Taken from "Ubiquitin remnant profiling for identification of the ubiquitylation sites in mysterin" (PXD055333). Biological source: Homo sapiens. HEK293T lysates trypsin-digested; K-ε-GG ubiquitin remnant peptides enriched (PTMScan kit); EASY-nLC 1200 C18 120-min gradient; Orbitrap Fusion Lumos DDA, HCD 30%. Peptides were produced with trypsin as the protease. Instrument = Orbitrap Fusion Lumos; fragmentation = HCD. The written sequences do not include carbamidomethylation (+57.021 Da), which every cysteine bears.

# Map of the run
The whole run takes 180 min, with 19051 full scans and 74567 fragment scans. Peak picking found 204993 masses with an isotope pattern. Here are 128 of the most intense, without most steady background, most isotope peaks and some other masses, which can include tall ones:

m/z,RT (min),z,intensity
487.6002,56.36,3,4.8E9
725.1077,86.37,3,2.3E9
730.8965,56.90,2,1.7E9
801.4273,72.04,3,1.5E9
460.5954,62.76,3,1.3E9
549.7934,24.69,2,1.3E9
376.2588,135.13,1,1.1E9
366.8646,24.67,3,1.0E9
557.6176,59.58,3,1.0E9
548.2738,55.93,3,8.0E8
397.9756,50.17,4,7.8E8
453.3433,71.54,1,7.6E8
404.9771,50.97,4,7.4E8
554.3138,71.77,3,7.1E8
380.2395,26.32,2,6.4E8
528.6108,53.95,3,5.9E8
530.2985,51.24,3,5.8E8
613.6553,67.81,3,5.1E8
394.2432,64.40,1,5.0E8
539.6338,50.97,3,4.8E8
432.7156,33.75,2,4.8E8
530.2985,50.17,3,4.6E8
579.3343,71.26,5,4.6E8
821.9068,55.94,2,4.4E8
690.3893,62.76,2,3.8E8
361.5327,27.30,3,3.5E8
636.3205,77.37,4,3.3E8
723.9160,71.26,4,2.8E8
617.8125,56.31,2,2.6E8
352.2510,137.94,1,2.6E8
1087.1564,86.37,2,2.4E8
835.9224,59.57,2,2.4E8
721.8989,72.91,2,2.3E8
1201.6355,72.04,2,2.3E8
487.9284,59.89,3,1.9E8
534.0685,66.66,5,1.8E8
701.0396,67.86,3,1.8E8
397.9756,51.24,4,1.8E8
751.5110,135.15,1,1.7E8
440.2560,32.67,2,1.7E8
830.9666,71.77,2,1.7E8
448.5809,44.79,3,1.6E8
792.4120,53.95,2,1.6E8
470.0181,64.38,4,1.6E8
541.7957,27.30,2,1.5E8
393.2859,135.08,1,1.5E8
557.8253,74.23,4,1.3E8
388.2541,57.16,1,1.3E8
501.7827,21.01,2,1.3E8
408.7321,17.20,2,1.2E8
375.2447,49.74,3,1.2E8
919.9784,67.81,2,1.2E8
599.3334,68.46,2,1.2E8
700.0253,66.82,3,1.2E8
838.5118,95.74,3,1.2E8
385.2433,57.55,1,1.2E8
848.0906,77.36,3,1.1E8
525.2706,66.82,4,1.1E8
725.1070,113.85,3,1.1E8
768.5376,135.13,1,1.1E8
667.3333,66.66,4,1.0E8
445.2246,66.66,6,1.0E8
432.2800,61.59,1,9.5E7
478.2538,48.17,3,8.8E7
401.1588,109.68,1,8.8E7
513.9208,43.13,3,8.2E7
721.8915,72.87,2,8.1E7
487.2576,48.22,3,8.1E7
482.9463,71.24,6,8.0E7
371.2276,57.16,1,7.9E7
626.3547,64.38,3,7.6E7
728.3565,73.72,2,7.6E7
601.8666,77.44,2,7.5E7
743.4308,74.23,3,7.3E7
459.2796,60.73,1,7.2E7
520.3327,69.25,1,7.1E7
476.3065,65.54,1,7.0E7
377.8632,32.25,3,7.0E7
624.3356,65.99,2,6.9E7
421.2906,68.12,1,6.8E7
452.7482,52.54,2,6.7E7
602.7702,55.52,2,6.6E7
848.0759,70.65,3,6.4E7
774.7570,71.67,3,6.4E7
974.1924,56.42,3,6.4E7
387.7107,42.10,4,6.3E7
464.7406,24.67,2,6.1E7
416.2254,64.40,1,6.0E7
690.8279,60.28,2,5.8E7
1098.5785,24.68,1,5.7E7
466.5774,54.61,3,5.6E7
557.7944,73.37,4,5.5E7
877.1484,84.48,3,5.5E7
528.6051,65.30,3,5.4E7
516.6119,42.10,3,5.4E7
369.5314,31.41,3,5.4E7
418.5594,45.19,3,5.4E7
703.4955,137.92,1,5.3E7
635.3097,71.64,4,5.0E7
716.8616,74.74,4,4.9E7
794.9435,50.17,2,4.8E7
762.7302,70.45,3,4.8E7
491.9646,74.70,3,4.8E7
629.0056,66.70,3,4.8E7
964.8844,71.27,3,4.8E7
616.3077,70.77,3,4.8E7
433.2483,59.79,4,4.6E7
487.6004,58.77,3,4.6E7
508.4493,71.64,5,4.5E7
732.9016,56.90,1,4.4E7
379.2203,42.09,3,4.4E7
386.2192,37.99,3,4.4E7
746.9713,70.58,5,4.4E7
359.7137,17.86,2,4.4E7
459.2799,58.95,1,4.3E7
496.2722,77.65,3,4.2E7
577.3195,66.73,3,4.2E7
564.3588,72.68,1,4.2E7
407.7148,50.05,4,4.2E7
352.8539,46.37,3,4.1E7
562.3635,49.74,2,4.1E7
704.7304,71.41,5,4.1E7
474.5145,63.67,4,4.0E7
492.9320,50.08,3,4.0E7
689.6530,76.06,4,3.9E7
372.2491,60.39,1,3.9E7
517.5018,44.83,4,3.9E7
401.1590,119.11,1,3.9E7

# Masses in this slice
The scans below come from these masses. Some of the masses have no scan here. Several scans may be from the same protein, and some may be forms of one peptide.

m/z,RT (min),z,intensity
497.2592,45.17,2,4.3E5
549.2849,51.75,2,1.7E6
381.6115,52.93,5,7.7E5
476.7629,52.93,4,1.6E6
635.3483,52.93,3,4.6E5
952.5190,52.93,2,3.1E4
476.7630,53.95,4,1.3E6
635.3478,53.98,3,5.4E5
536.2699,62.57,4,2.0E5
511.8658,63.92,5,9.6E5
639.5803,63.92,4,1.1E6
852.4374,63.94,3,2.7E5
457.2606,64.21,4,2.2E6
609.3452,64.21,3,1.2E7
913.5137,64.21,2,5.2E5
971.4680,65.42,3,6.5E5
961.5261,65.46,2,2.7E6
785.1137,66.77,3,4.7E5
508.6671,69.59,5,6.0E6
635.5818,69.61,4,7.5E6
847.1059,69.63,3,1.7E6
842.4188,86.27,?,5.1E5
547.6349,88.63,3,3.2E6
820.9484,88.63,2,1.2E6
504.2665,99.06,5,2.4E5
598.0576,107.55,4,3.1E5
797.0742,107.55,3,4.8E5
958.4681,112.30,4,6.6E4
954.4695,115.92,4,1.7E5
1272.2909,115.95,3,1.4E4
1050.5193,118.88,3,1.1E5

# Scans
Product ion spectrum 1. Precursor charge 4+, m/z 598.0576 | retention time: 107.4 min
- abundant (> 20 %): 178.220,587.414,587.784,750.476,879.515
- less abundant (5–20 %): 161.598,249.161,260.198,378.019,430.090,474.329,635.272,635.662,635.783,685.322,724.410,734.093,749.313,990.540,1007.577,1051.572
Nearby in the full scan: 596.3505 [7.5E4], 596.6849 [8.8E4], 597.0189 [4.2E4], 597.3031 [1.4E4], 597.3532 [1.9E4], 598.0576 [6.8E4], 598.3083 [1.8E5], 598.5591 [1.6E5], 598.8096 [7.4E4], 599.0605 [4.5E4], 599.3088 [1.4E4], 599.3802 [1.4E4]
Ranked matches:
1. YSFHDVK[+114.0429]DYIQEYLTLLK [good, 90%]
From: E3 ubiquitin-protein ligase RNF213 (RNF213, Q63HN8)
Fragment annotation: 879.515 is y7, 587.414 is y5, 750.476 is y6, 474.329 is y4, 990.540 is y8-NH3, 1007.577 is y8, 635.272 is b9 2+, 749.313 is b6, 260.198 is y2

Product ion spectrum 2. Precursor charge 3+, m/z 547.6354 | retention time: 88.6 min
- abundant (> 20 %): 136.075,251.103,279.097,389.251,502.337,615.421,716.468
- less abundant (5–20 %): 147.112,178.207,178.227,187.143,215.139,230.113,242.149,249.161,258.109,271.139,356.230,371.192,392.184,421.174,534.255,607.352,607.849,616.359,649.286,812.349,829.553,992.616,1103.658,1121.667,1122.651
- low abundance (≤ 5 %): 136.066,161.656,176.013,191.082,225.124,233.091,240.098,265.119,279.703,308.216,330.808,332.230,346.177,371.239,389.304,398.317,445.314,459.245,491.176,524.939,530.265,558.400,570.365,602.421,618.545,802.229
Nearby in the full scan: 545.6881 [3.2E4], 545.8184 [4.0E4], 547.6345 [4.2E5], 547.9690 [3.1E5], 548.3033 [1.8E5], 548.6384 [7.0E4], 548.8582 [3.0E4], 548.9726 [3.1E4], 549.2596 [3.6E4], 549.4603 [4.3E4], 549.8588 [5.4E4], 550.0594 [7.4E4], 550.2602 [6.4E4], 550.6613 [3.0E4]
Ranked matches:
1. DYIQEYLTLLK[+114.0429]K [firm, 98%]
From: E3 ubiquitin-protein ligase RNF213 (RNF213, Q63HN8)
Fragment annotation: 251.103 is a2, 716.468 is y5, 502.337 is y3, 136.075 is Y immonium, 279.097 is b2, 389.251 is y2, 615.421 is y4, 616.359 is y9-H2O 2+, 829.553 is y6, 1121.667 is y8, 992.616 is y7, 649.286 is b5, 242.149 is int IQ, 258.109 is int QE, 421.174 is int QEY, 187.143 is int LT-CO, 371.192 is int IQE, 534.255 is int YIQE, 392.184 is b3, 215.139 is int LT, 356.230 is int LK[+114.0429], 812.349 is b6, 147.112 is y1, 1103.658 is y8-H2O, 230.113 is int QE-CO, 371.239 is y2-H2O, 570.365 is int TLLK[+114.0429], 308.216 is y4 2+, 240.098 is int QE-H2O

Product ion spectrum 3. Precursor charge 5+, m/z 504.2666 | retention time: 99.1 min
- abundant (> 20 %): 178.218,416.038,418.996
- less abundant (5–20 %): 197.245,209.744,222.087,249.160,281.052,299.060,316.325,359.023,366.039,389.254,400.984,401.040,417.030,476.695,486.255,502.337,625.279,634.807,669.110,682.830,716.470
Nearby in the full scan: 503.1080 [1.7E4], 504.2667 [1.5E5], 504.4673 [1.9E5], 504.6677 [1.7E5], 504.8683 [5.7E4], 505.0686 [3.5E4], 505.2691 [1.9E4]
Relative to scan 2, the neutral mass is about 876.41 Da heavier. Shared peaks include that scan's y2, y3 and y5.
Ranked matches:
1. YSFHDVKDYIQEYLTLLK[+114.0429]K [tentative, 55%]
From: E3 ubiquitin-protein ligase RNF213 (RNF213, Q63HN8), if the peptide is right
Fragment annotation: 389.254 is y2, 716.470 is y5, 502.337 is y3, 634.807 is b10 2+

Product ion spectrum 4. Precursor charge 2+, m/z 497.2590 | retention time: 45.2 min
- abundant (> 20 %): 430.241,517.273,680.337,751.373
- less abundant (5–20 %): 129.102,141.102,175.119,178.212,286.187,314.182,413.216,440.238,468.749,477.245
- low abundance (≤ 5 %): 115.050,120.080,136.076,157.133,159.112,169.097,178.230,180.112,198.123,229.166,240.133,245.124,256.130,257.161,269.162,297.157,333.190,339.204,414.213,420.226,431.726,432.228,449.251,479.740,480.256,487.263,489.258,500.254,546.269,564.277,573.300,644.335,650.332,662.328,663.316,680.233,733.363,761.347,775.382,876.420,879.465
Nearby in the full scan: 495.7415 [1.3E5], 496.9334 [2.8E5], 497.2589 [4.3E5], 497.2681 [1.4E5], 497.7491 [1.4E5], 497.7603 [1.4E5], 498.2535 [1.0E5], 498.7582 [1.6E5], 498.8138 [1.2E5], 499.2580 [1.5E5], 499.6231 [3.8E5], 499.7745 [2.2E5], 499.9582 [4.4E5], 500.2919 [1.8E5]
Ranked matches:
1. K[+114.0429]AYSPASR [firm, 99%]
From: E3 ubiquitin-protein ligase RNF213 (RNF213, Q63HN8)
Fragment annotation: 680.337 is y6, 751.373 is y7, 517.273 is y5, 430.241 is y4, 314.182 is b2, 141.102 is int PA-CO, 477.245 is b3, 286.187 is a2, 175.119 is y1, 413.216 is y4-NH3, 662.328 is y6-H2O, 297.157 is b2-NH3, 564.277 is b4, 136.076 is Y immonium, 333.190 is y3, 256.130 is int SPA, 169.097 is int PA, 733.363 is y7-H2O, 663.316 is y6-NH3, 449.251 is a3, 546.269 is b4-H2O, 245.124 is y2-NH3

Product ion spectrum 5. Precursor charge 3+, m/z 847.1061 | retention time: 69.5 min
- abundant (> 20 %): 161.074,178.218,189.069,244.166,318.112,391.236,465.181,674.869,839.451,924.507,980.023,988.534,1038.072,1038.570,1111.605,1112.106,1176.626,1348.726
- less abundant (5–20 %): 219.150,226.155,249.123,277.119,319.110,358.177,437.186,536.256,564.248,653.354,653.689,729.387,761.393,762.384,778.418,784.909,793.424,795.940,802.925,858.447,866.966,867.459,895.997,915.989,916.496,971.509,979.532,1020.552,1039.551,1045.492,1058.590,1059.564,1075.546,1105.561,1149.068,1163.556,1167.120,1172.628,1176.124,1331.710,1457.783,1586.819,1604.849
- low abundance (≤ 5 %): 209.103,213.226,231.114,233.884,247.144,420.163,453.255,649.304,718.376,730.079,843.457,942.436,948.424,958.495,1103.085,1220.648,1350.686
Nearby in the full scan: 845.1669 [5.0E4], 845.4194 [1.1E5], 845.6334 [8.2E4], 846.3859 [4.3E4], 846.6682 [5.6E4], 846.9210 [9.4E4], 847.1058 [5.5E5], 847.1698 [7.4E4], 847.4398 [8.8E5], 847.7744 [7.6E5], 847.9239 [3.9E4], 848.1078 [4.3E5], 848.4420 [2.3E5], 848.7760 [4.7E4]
Ranked matches:
1. GMEFVQGLSK[+114.0429]PGRPHQWVFPK [firm, 99%]
From: E3 ubiquitin-protein ligase RNF213 (RNF213, Q63HN8)
Fragment annotation: 924.507 is y15 2+, 988.534 is y16 2+, 1038.570 is y17 2+ isotope, 1038.072 is y17 2+, 318.112 is b3, 1112.106 is y18 2+ isotope, 980.023 is y16-NH3 2+, 839.451 is y13 2+, 244.166 is y2, 189.069 is b2, 465.181 is b4, 674.869 is y11 2+, 161.074 is a2, 1111.605 is y18 2+, 1348.726 is y11, 391.236 is y3, 1176.626 is y19 2+ isotope, 895.997 is y14 2+, 916.496 is y15-NH3 2+ isotope, 979.532 is y16-H2O 2+, 1176.124 is y19 2+, 564.248 is b5, 795.940 is y12 2+, 536.256 is a5, 915.989 is y15-NH3 2+, 249.123 is int EF-CO, 277.119 is int EF, 437.186 is a4, 1331.710 is y11-NH3, 219.150 is int FV-CO, 226.155 is y2-H2O, 1167.120 is y19-H2O 2+, 1103.085 is y18-NH3 2+, 247.144 is int FV

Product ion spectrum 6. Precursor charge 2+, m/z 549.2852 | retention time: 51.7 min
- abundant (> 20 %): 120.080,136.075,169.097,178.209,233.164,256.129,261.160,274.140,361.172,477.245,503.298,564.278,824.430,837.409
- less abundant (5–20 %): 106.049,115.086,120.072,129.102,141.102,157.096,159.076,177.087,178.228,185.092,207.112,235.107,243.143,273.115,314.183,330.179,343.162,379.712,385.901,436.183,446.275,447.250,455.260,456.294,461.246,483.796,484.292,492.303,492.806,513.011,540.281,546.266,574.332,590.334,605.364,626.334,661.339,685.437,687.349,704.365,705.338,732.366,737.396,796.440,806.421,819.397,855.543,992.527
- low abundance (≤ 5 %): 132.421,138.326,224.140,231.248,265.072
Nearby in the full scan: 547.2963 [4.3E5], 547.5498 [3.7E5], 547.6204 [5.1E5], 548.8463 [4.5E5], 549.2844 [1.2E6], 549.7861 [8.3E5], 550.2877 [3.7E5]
Ranked matches:
1. FLK[+114.0429]AYSPAS [firm, 99%]
From: E3 ubiquitin-protein ligase RNF213 (RNF213, Q63HN8)
Fragment annotation: 274.140 is y3, 233.164 is a2, 120.080 is F immonium, 564.278 is int K[+114.0429]AYS, 824.430 is b6, 169.097 is int PA, 837.409 is y7, 503.298 is b3, 256.129 is y3-H2O, 261.160 is b2, 136.075 is Y immonium, 477.245 is int K[+114.0429]AY, 361.172 is y4, 141.102 is int PA-CO, 106.049 is y1, 806.421 is b6-H2O, 314.183 is int K[+114.0429]A, 235.107 is int AY, 574.332 is b4, 207.112 is int AY-CO, 819.397 is y7-H2O, 461.246 is b7 2+, 737.396 is b5, 590.334 is int LK[+114.0429]AY, 185.092 is int SP, 796.440 is a6, 159.076 is y2-H2O, 343.162 is y4-H2O, 177.087 is y2, 992.527 is b8, 540.281 is precursor-H2O 2+, 157.096 is int SP-CO

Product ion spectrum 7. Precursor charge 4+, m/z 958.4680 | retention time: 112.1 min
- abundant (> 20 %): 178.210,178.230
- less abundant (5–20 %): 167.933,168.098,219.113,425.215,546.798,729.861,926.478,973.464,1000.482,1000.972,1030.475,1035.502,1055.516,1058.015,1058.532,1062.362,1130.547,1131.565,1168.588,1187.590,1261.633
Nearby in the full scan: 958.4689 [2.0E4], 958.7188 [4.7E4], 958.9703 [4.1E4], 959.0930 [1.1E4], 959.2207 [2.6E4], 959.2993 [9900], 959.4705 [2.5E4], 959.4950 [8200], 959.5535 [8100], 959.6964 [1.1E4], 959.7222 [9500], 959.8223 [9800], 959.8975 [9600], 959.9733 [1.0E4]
Ranked matches:
1. AFITEDKTELYM[+15.9949]LFINCLEDSILEK[+114.0429]TSAYSR [good, 90%]
From: E3 ubiquitin-protein ligase RNF213 (RNF213, Q63HN8)
Fragment annotation: 1055.516 is y8, 1000.482 is y16 2+, 1168.588 is y9, 1130.547 is y18 2+, 1035.502 is b9, 219.113 is b2, 1131.565 is b10-NH3, 425.215 is y3, 926.478 is y7

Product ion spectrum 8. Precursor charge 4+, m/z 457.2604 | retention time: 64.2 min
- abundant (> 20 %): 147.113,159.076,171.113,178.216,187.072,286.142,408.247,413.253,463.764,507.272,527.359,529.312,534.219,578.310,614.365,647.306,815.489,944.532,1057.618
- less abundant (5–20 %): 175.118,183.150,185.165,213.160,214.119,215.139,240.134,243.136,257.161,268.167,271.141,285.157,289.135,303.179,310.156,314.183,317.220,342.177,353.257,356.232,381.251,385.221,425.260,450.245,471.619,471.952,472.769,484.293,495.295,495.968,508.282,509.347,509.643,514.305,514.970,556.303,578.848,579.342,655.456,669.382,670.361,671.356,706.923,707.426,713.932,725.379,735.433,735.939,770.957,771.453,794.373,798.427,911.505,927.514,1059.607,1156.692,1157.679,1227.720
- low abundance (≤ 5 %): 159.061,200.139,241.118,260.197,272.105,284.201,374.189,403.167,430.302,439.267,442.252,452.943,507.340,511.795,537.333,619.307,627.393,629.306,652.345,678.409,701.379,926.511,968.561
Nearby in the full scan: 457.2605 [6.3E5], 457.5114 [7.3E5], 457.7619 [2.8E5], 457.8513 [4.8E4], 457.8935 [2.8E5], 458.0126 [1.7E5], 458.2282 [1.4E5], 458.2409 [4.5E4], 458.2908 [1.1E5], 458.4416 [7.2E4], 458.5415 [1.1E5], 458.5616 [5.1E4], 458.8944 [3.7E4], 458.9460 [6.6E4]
Ranked matches:
1. DAVAK[+114.0429]AVLECKPLGIK [firm, 99%]
From: E3 ubiquitin-protein ligase RNF213 (RNF213, Q63HN8)
Fragment annotation: 159.076 is a2, 527.359 is y5, 187.072 is b2, 529.312 is y9 2+, 815.489 is y7, 614.365 is y11 2+, 944.532 is y8, 408.247 is y7 2+, 1057.618 is y9, 463.764 is y8-H2O 2+, 413.253 is int VAK[+114.0429], 286.142 is b3, 171.113 is int AV, 147.113 is y1, 215.139 is int LE-CO, 655.456 is y6, 317.220 is y3, 472.769 is y8 2+, 314.183 is int AK[+114.0429], 484.293 is int AVAK[+114.0429], 289.135 is int CK, 578.848 is y10 2+, 514.305 is y13 3+, 1227.720 is y11, 243.136 is int LE, 1156.692 is y10, 381.251 is int PLGI, 385.221 is b7 2+, 268.167 is int PLG, 771.453 is y13 2+ isotope, 185.165 is int VL-CO, 735.939 is y12 2+ isotope, 770.957 is y13 2+, 735.433 is y12 2+, 213.160 is int VL, 670.361 is b6, 927.514 is y8-NH3, 926.511 is y8-H2O, 284.201 is int AVL, 430.302 is y4, 403.167 is int LEC, 260.197 is y2, 652.345 is b6-H2O

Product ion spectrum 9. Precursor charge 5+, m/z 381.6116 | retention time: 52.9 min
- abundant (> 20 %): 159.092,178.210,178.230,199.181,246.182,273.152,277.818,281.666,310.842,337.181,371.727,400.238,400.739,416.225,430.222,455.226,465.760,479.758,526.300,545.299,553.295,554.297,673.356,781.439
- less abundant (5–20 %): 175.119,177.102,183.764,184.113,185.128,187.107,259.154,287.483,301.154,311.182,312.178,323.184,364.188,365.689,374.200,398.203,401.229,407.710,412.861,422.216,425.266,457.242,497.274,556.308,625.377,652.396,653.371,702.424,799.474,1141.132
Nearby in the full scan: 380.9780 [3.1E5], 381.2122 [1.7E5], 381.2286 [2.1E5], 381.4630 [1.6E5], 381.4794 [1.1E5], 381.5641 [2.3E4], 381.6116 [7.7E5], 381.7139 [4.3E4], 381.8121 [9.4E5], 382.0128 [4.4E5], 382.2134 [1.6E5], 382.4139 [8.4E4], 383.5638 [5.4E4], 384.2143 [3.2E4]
Ranked matches:
1. PGRPHQWVFPK[+114.0429]DVVK [good, 95%]
From: E3 ubiquitin-protein ligase RNF213 (RNF213, Q63HN8)
Fragment annotation: 430.222 is b7 2+, 337.181 is b6 2+, 673.356 is b6, 159.092 is W immonium, 545.299 is b5, 479.758 is b8 2+, 554.297 is int PK[+114.0429]DV, 455.226 is int PK[+114.0429]D, 400.238 is y6 2+, 553.295 is b9 2+, 246.182 is y2, 273.152 is b5 2+, 457.242 is int K[+114.0429]DV, 311.182 is b3, 799.474 is y6, 702.424 is y5

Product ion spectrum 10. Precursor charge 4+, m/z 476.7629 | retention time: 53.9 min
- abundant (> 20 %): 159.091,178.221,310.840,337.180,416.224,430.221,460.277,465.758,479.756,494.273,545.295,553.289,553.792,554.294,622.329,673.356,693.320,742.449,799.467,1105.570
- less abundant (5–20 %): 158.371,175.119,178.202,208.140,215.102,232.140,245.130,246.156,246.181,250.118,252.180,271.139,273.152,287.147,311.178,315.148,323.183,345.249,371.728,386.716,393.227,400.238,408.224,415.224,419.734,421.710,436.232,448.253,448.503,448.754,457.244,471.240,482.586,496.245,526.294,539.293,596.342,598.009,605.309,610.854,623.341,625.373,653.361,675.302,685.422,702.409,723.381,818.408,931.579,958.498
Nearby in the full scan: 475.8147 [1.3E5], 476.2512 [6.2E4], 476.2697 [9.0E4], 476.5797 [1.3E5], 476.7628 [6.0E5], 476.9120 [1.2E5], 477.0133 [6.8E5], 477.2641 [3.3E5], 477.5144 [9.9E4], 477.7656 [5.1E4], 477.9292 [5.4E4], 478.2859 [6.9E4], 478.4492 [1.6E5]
The same neutral mass as scan 9, in a different charge state. The peaks in common include scan 9's b6 2+, b7 2+, b8 2+, b9 2+, y2, y5, y6 and y6 2+.
Ranked matches:
1. PGRPHQWVFPK[+114.0429]DVVK [firm, 99%]
From: E3 ubiquitin-protein ligase RNF213 (RNF213, Q63HN8)
Fragment annotation: 430.221 is b7 2+, 479.756 is b8 2+, 337.180 is b6 2+, 799.467 is y6, 545.295 is b5, 460.277 is y4, 554.294 is int PK[+114.0429]DV, 1105.570 is b9, 673.356 is b6, 553.289 is b9 2+, 159.091 is W immonium, 246.181 is y2, 400.238 is y6 2+, 958.498 is b8, 653.361 is int PK[+114.0429]DVV, 471.240 is b8-NH3 2+, 345.249 is y3, 421.710 is b7-NH3 2+, 702.409 is y5, 287.147 is b7 3+, 273.152 is b5 2+, 311.178 is b3, 457.244 is int K[+114.0429]DV, 315.148 is int QW, 245.130 is int FP, 215.102 is int DV

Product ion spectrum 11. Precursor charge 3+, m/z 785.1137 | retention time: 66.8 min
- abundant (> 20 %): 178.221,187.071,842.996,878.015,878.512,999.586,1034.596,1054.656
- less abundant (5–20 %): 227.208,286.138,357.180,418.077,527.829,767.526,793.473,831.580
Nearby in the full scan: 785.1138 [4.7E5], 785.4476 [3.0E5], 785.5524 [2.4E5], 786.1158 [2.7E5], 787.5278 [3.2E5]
Ranked matches:
1. DAVAK[+114.0429]AVLECKPLGIK[+114.0429]TALK [speculative, 35%]
From: E3 ubiquitin-protein ligase RNF213 (RNF213, Q63HN8), if the peptide is right
Fragment annotation: 878.512 is y15 2+ isotope, 1054.656 is y9, 878.015 is y15 2+, 1034.596 is y17 2+, 187.071 is b2, 527.829 is y9 2+, 286.138 is b3, 357.180 is b4

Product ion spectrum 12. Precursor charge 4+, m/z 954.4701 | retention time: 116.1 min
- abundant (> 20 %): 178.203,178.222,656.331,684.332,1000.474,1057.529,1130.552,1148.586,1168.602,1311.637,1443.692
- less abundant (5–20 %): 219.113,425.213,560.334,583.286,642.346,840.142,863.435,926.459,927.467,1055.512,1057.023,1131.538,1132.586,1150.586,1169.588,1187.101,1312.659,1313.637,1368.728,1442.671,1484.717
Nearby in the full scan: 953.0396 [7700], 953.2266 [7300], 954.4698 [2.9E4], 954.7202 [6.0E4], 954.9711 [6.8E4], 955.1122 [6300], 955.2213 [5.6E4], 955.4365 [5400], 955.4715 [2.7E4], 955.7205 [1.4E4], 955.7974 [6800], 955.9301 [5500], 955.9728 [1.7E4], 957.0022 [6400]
Against scan 7, the neutral mass is about 15.99 Da lighter. The peaks in common include that scan's b2, y3, y7, y8, y9, y16 2+ and y18 2+.
Ranked matches:
1. AFITEDKTELYMLFINCLEDSILEK[+114.0429]TSAYSR [firm, 99%]
From: E3 ubiquitin-protein ligase RNF213 (RNF213, Q63HN8)
Fragment annotation: 1148.586 is b10, 684.332 is y6, 1311.637 is b11, 1130.552 is y18 2+, 656.331 is b11 2+, 1000.474 is y16 2+, 1168.602 is y9, 1057.529 is y17 2+ isotope, 1131.538 is b10-NH3, 583.286 is y5, 1442.671 is b12, 1150.586 is y9-H2O, 1368.728 is y11, 1055.512 is y8, 1187.101 is y19 2+, 863.435 is y14 2+, 219.113 is b2, 425.213 is y3, 1057.023 is y17 2+, 927.467 is y22 3+, 926.459 is y7

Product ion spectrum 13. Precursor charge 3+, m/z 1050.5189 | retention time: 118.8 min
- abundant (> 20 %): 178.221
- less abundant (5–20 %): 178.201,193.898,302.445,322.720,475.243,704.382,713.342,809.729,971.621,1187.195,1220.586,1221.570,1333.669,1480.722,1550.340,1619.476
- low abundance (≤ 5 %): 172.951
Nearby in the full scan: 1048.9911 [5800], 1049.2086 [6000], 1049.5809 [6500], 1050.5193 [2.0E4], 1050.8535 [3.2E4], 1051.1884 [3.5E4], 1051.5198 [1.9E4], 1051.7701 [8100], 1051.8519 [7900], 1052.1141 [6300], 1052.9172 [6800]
Ranked matches:
1. AFITEDK[+114.0429]TELYMLFINCLEDSILEK [tentative, 60%]
From: E3 ubiquitin-protein ligase RNF213 (RNF213, Q63HN8), if the peptide is right
Fragment annotation: 1220.586 is y10, 1480.722 is y12, 1333.669 is y11, 713.342 is b11 2+, 704.382 is y6

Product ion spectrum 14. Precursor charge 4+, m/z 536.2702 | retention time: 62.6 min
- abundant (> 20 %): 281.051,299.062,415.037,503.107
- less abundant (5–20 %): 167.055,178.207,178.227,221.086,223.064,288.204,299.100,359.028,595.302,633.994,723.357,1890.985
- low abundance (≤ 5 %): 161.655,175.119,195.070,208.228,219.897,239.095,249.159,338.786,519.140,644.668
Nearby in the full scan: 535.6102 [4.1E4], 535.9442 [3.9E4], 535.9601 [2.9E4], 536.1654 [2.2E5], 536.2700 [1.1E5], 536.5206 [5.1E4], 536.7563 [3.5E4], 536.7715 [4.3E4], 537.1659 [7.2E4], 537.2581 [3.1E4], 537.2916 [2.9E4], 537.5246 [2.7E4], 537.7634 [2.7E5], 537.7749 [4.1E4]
Ranked matches:
1. EK[+114.0429]QCYLQQVKQFCIR [fair, 70%]
2. EKQCYLQQVK[+114.0429]QFCIR [speculative, 20%]
From: E3 ubiquitin-protein ligase RNF213 (RNF213, Q63HN8)
Fragment annotation under the best match: 595.302 is y4, 723.357 is y5, 288.204 is y2, 175.119 is y1

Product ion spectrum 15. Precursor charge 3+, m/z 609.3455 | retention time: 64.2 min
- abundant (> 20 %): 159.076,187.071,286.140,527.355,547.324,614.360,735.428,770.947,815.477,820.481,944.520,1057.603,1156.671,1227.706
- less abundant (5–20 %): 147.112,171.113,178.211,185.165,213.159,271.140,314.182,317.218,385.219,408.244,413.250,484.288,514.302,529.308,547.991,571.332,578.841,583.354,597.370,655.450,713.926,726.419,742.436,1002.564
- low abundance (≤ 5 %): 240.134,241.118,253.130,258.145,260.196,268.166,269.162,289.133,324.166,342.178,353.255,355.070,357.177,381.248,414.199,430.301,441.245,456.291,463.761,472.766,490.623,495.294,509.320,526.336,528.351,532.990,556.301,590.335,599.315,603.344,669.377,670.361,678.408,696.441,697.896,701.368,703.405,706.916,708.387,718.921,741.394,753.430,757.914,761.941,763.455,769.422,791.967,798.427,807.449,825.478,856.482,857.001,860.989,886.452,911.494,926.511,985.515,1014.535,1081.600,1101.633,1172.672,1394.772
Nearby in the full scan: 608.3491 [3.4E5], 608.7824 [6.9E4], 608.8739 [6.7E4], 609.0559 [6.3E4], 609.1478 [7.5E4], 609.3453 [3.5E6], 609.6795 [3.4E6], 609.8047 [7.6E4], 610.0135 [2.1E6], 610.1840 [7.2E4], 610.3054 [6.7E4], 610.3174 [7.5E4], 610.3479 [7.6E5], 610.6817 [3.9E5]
Same neutral mass as scan 8, at another charge and at about the same time. Shared peaks include scan 8's y9 2+, y10, y10 2+, y11, y11 2+, y12 2+, y13 2+ and y13 3+.
Ranked matches:
1. DAVAK[+114.0429]AVLECKPLGIK [firm, 99%]
From: E3 ubiquitin-protein ligase RNF213 (RNF213, Q63HN8)
Fragment annotation: 770.947 is y13 2+, 1057.603 is y9, 735.428 is y12 2+, 187.071 is b2, 159.076 is a2, 1227.706 is y11, 944.520 is y8, 527.355 is y5, 820.481 is y14 2+, 1156.671 is y10, 614.360 is y11 2+, 286.140 is b3, 815.477 is y7, 547.324 is y14 3+, 413.250 is int VAK[+114.0429], 529.308 is y9 2+, 314.182 is int AK[+114.0429], 408.244 is y7 2+, 514.302 is y13 3+, 484.288 is int AVAK[+114.0429], 147.112 is y1, 385.219 is int AK[+114.0429]A, 213.159 is int VL, 726.419 is y12-H2O 2+, 185.165 is int VL-CO, 317.218 is y3, 171.113 is int AV, 578.841 is y10 2+, 655.450 is y6, 357.177 is b4, 463.761 is y8-H2O 2+, 526.336 is int K[+114.0429]AVL, 769.422 is b7, 926.511 is y8-H2O, 289.133 is int CK, 472.766 is y8 2+, 761.941 is y13-H2O 2+, 258.145 is a3, 599.315 is b5, 381.248 is int PLGI, 603.344 is precursor-H2O 3+, 430.301 is y4, 260.196 is y2, 268.166 is int PLG

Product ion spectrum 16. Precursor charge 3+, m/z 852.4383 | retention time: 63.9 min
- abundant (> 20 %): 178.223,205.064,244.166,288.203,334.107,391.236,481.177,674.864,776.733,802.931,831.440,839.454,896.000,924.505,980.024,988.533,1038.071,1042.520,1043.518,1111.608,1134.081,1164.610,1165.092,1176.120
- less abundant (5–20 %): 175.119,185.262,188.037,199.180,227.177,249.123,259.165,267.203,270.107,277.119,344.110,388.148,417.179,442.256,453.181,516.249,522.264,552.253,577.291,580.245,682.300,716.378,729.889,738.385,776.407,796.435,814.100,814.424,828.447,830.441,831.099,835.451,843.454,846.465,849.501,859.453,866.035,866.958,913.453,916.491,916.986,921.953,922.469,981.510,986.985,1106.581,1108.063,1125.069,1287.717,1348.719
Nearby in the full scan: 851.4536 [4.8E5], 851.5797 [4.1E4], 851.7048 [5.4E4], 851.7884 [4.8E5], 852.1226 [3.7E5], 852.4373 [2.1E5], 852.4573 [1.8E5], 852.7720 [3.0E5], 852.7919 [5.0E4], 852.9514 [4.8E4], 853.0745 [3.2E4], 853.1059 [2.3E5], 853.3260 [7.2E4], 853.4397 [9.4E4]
Against scan 5, the neutral mass is about 16.00 Da heavier. Recurring here: scan 5's y11 2+, y13 2+, y14 2+, y15 2+, y16 2+, y17 2+, y18 2+ and y19 2+. Moved by the same mass: scan 5's b2 to 205.064, b3 to 334.107, b4 to 481.177, b5 to 580.245.
Ranked matches:
1. GM[+15.9949]EFVQGLSK[+114.0429]PGRPHQWVFPK [firm, 99%]
From: E3 ubiquitin-protein ligase RNF213 (RNF213, Q63HN8)
Fragment annotation: 924.505 is y15 2+, 988.533 is y16 2+, 1038.071 is y17 2+, 334.107 is b3, 205.064 is b2, 244.166 is y2, 980.024 is y16-NH3 2+, 1176.120 is y19 2+, 839.454 is y13 2+, 674.864 is y11 2+, 391.236 is y3, 1111.608 is y18 2+, 481.177 is b4, 896.000 is y14 2+, 1348.719 is y11, 270.107 is b3-CH4SO, 552.253 is a5, 580.245 is b5, 277.119 is int EF, 830.441 is y13-H2O 2+, 453.181 is a4, 417.179 is b4-CH4SO, 516.249 is b5-CH4SO, 249.123 is int EF-CO

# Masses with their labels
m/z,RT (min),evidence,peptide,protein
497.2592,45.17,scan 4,K[+114.0429]AYSPASR,RNF213
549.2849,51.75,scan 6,FLK[+114.0429]AYSPAS,RNF213
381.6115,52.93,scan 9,PGRPHQWVFPK[+114.0429]DVVK,RNF213
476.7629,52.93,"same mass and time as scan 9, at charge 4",PGRPHQWVFPK[+114.0429]DVVK,RNF213
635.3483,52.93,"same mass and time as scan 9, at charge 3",PGRPHQWVFPK[+114.0429]DVVK,RNF213
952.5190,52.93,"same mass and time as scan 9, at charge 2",PGRPHQWVFPK[+114.0429]DVVK,RNF213
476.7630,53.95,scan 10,PGRPHQWVFPK[+114.0429]DVVK,RNF213
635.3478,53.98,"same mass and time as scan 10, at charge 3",PGRPHQWVFPK[+114.0429]DVVK,RNF213
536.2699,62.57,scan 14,EK[+114.0429]QCYLQQVKQFCIR (site uncertain),RNF213
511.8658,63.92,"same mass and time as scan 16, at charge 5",GM[+15.9949]EFVQGLSK[+114.0429]PGRPHQWVFPK,RNF213
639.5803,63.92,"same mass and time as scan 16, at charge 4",GM[+15.9949]EFVQGLSK[+114.0429]PGRPHQWVFPK,RNF213
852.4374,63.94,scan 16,GM[+15.9949]EFVQGLSK[+114.0429]PGRPHQWVFPK,RNF213
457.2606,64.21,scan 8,DAVAK[+114.0429]AVLECKPLGIK,RNF213
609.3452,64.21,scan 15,DAVAK[+114.0429]AVLECKPLGIK,RNF213
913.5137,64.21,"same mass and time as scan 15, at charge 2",DAVAK[+114.0429]AVLECKPLGIK,RNF213
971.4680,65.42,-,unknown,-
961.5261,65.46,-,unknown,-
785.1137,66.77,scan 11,DAVAK[+114.0429]AVLECKPLGIK[+114.0429]TALK (only a guess),"RNF213, if the peptide is right"
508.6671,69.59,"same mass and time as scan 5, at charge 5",GMEFVQGLSK[+114.0429]PGRPHQWVFPK,RNF213
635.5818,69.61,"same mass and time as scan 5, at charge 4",GMEFVQGLSK[+114.0429]PGRPHQWVFPK,RNF213
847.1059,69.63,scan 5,GMEFVQGLSK[+114.0429]PGRPHQWVFPK,RNF213
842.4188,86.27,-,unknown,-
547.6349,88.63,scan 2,DYIQEYLTLLK[+114.0429]K,RNF213
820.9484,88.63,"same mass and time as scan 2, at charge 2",DYIQEYLTLLK[+114.0429]K,RNF213
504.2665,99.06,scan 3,YSFHDVKDYIQEYLTLLK[+114.0429]K (uncertain),"RNF213, if the peptide is right"
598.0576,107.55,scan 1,YSFHDVK[+114.0429]DYIQEYLTLLK,RNF213
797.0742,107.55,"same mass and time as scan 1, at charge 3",YSFHDVK[+114.0429]DYIQEYLTLLK,RNF213
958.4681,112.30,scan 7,AFITEDKTELYM[+15.9949]LFINCLEDSILEK[+114.0429]TSAYSR,RNF213
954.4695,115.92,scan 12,AFITEDKTELYMLFINCLEDSILEK[+114.0429]TSAYSR,RNF213
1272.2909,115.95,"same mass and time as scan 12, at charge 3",AFITEDKTELYMLFINCLEDSILEK[+114.0429]TSAYSR,RNF213
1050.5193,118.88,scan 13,AFITEDK[+114.0429]TELYMLFINCLEDSILEK (uncertain),"RNF213, if the peptide is right"

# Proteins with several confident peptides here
- Scans 1, 2, 4, 5, 6, 7, 8, 9, 10, 12, 14, 15 and 16: 9 peptides of E3 ubiquitin-protein ligase RNF213 (RNF213, Q63HN8). These scans cover residues 4141-4159, 4161-4191, 4204-4213, 4255-4269, 4288-4312 and 4339-4354 of its 5207 residues. Scans 3, 11 and 13 may belong here too.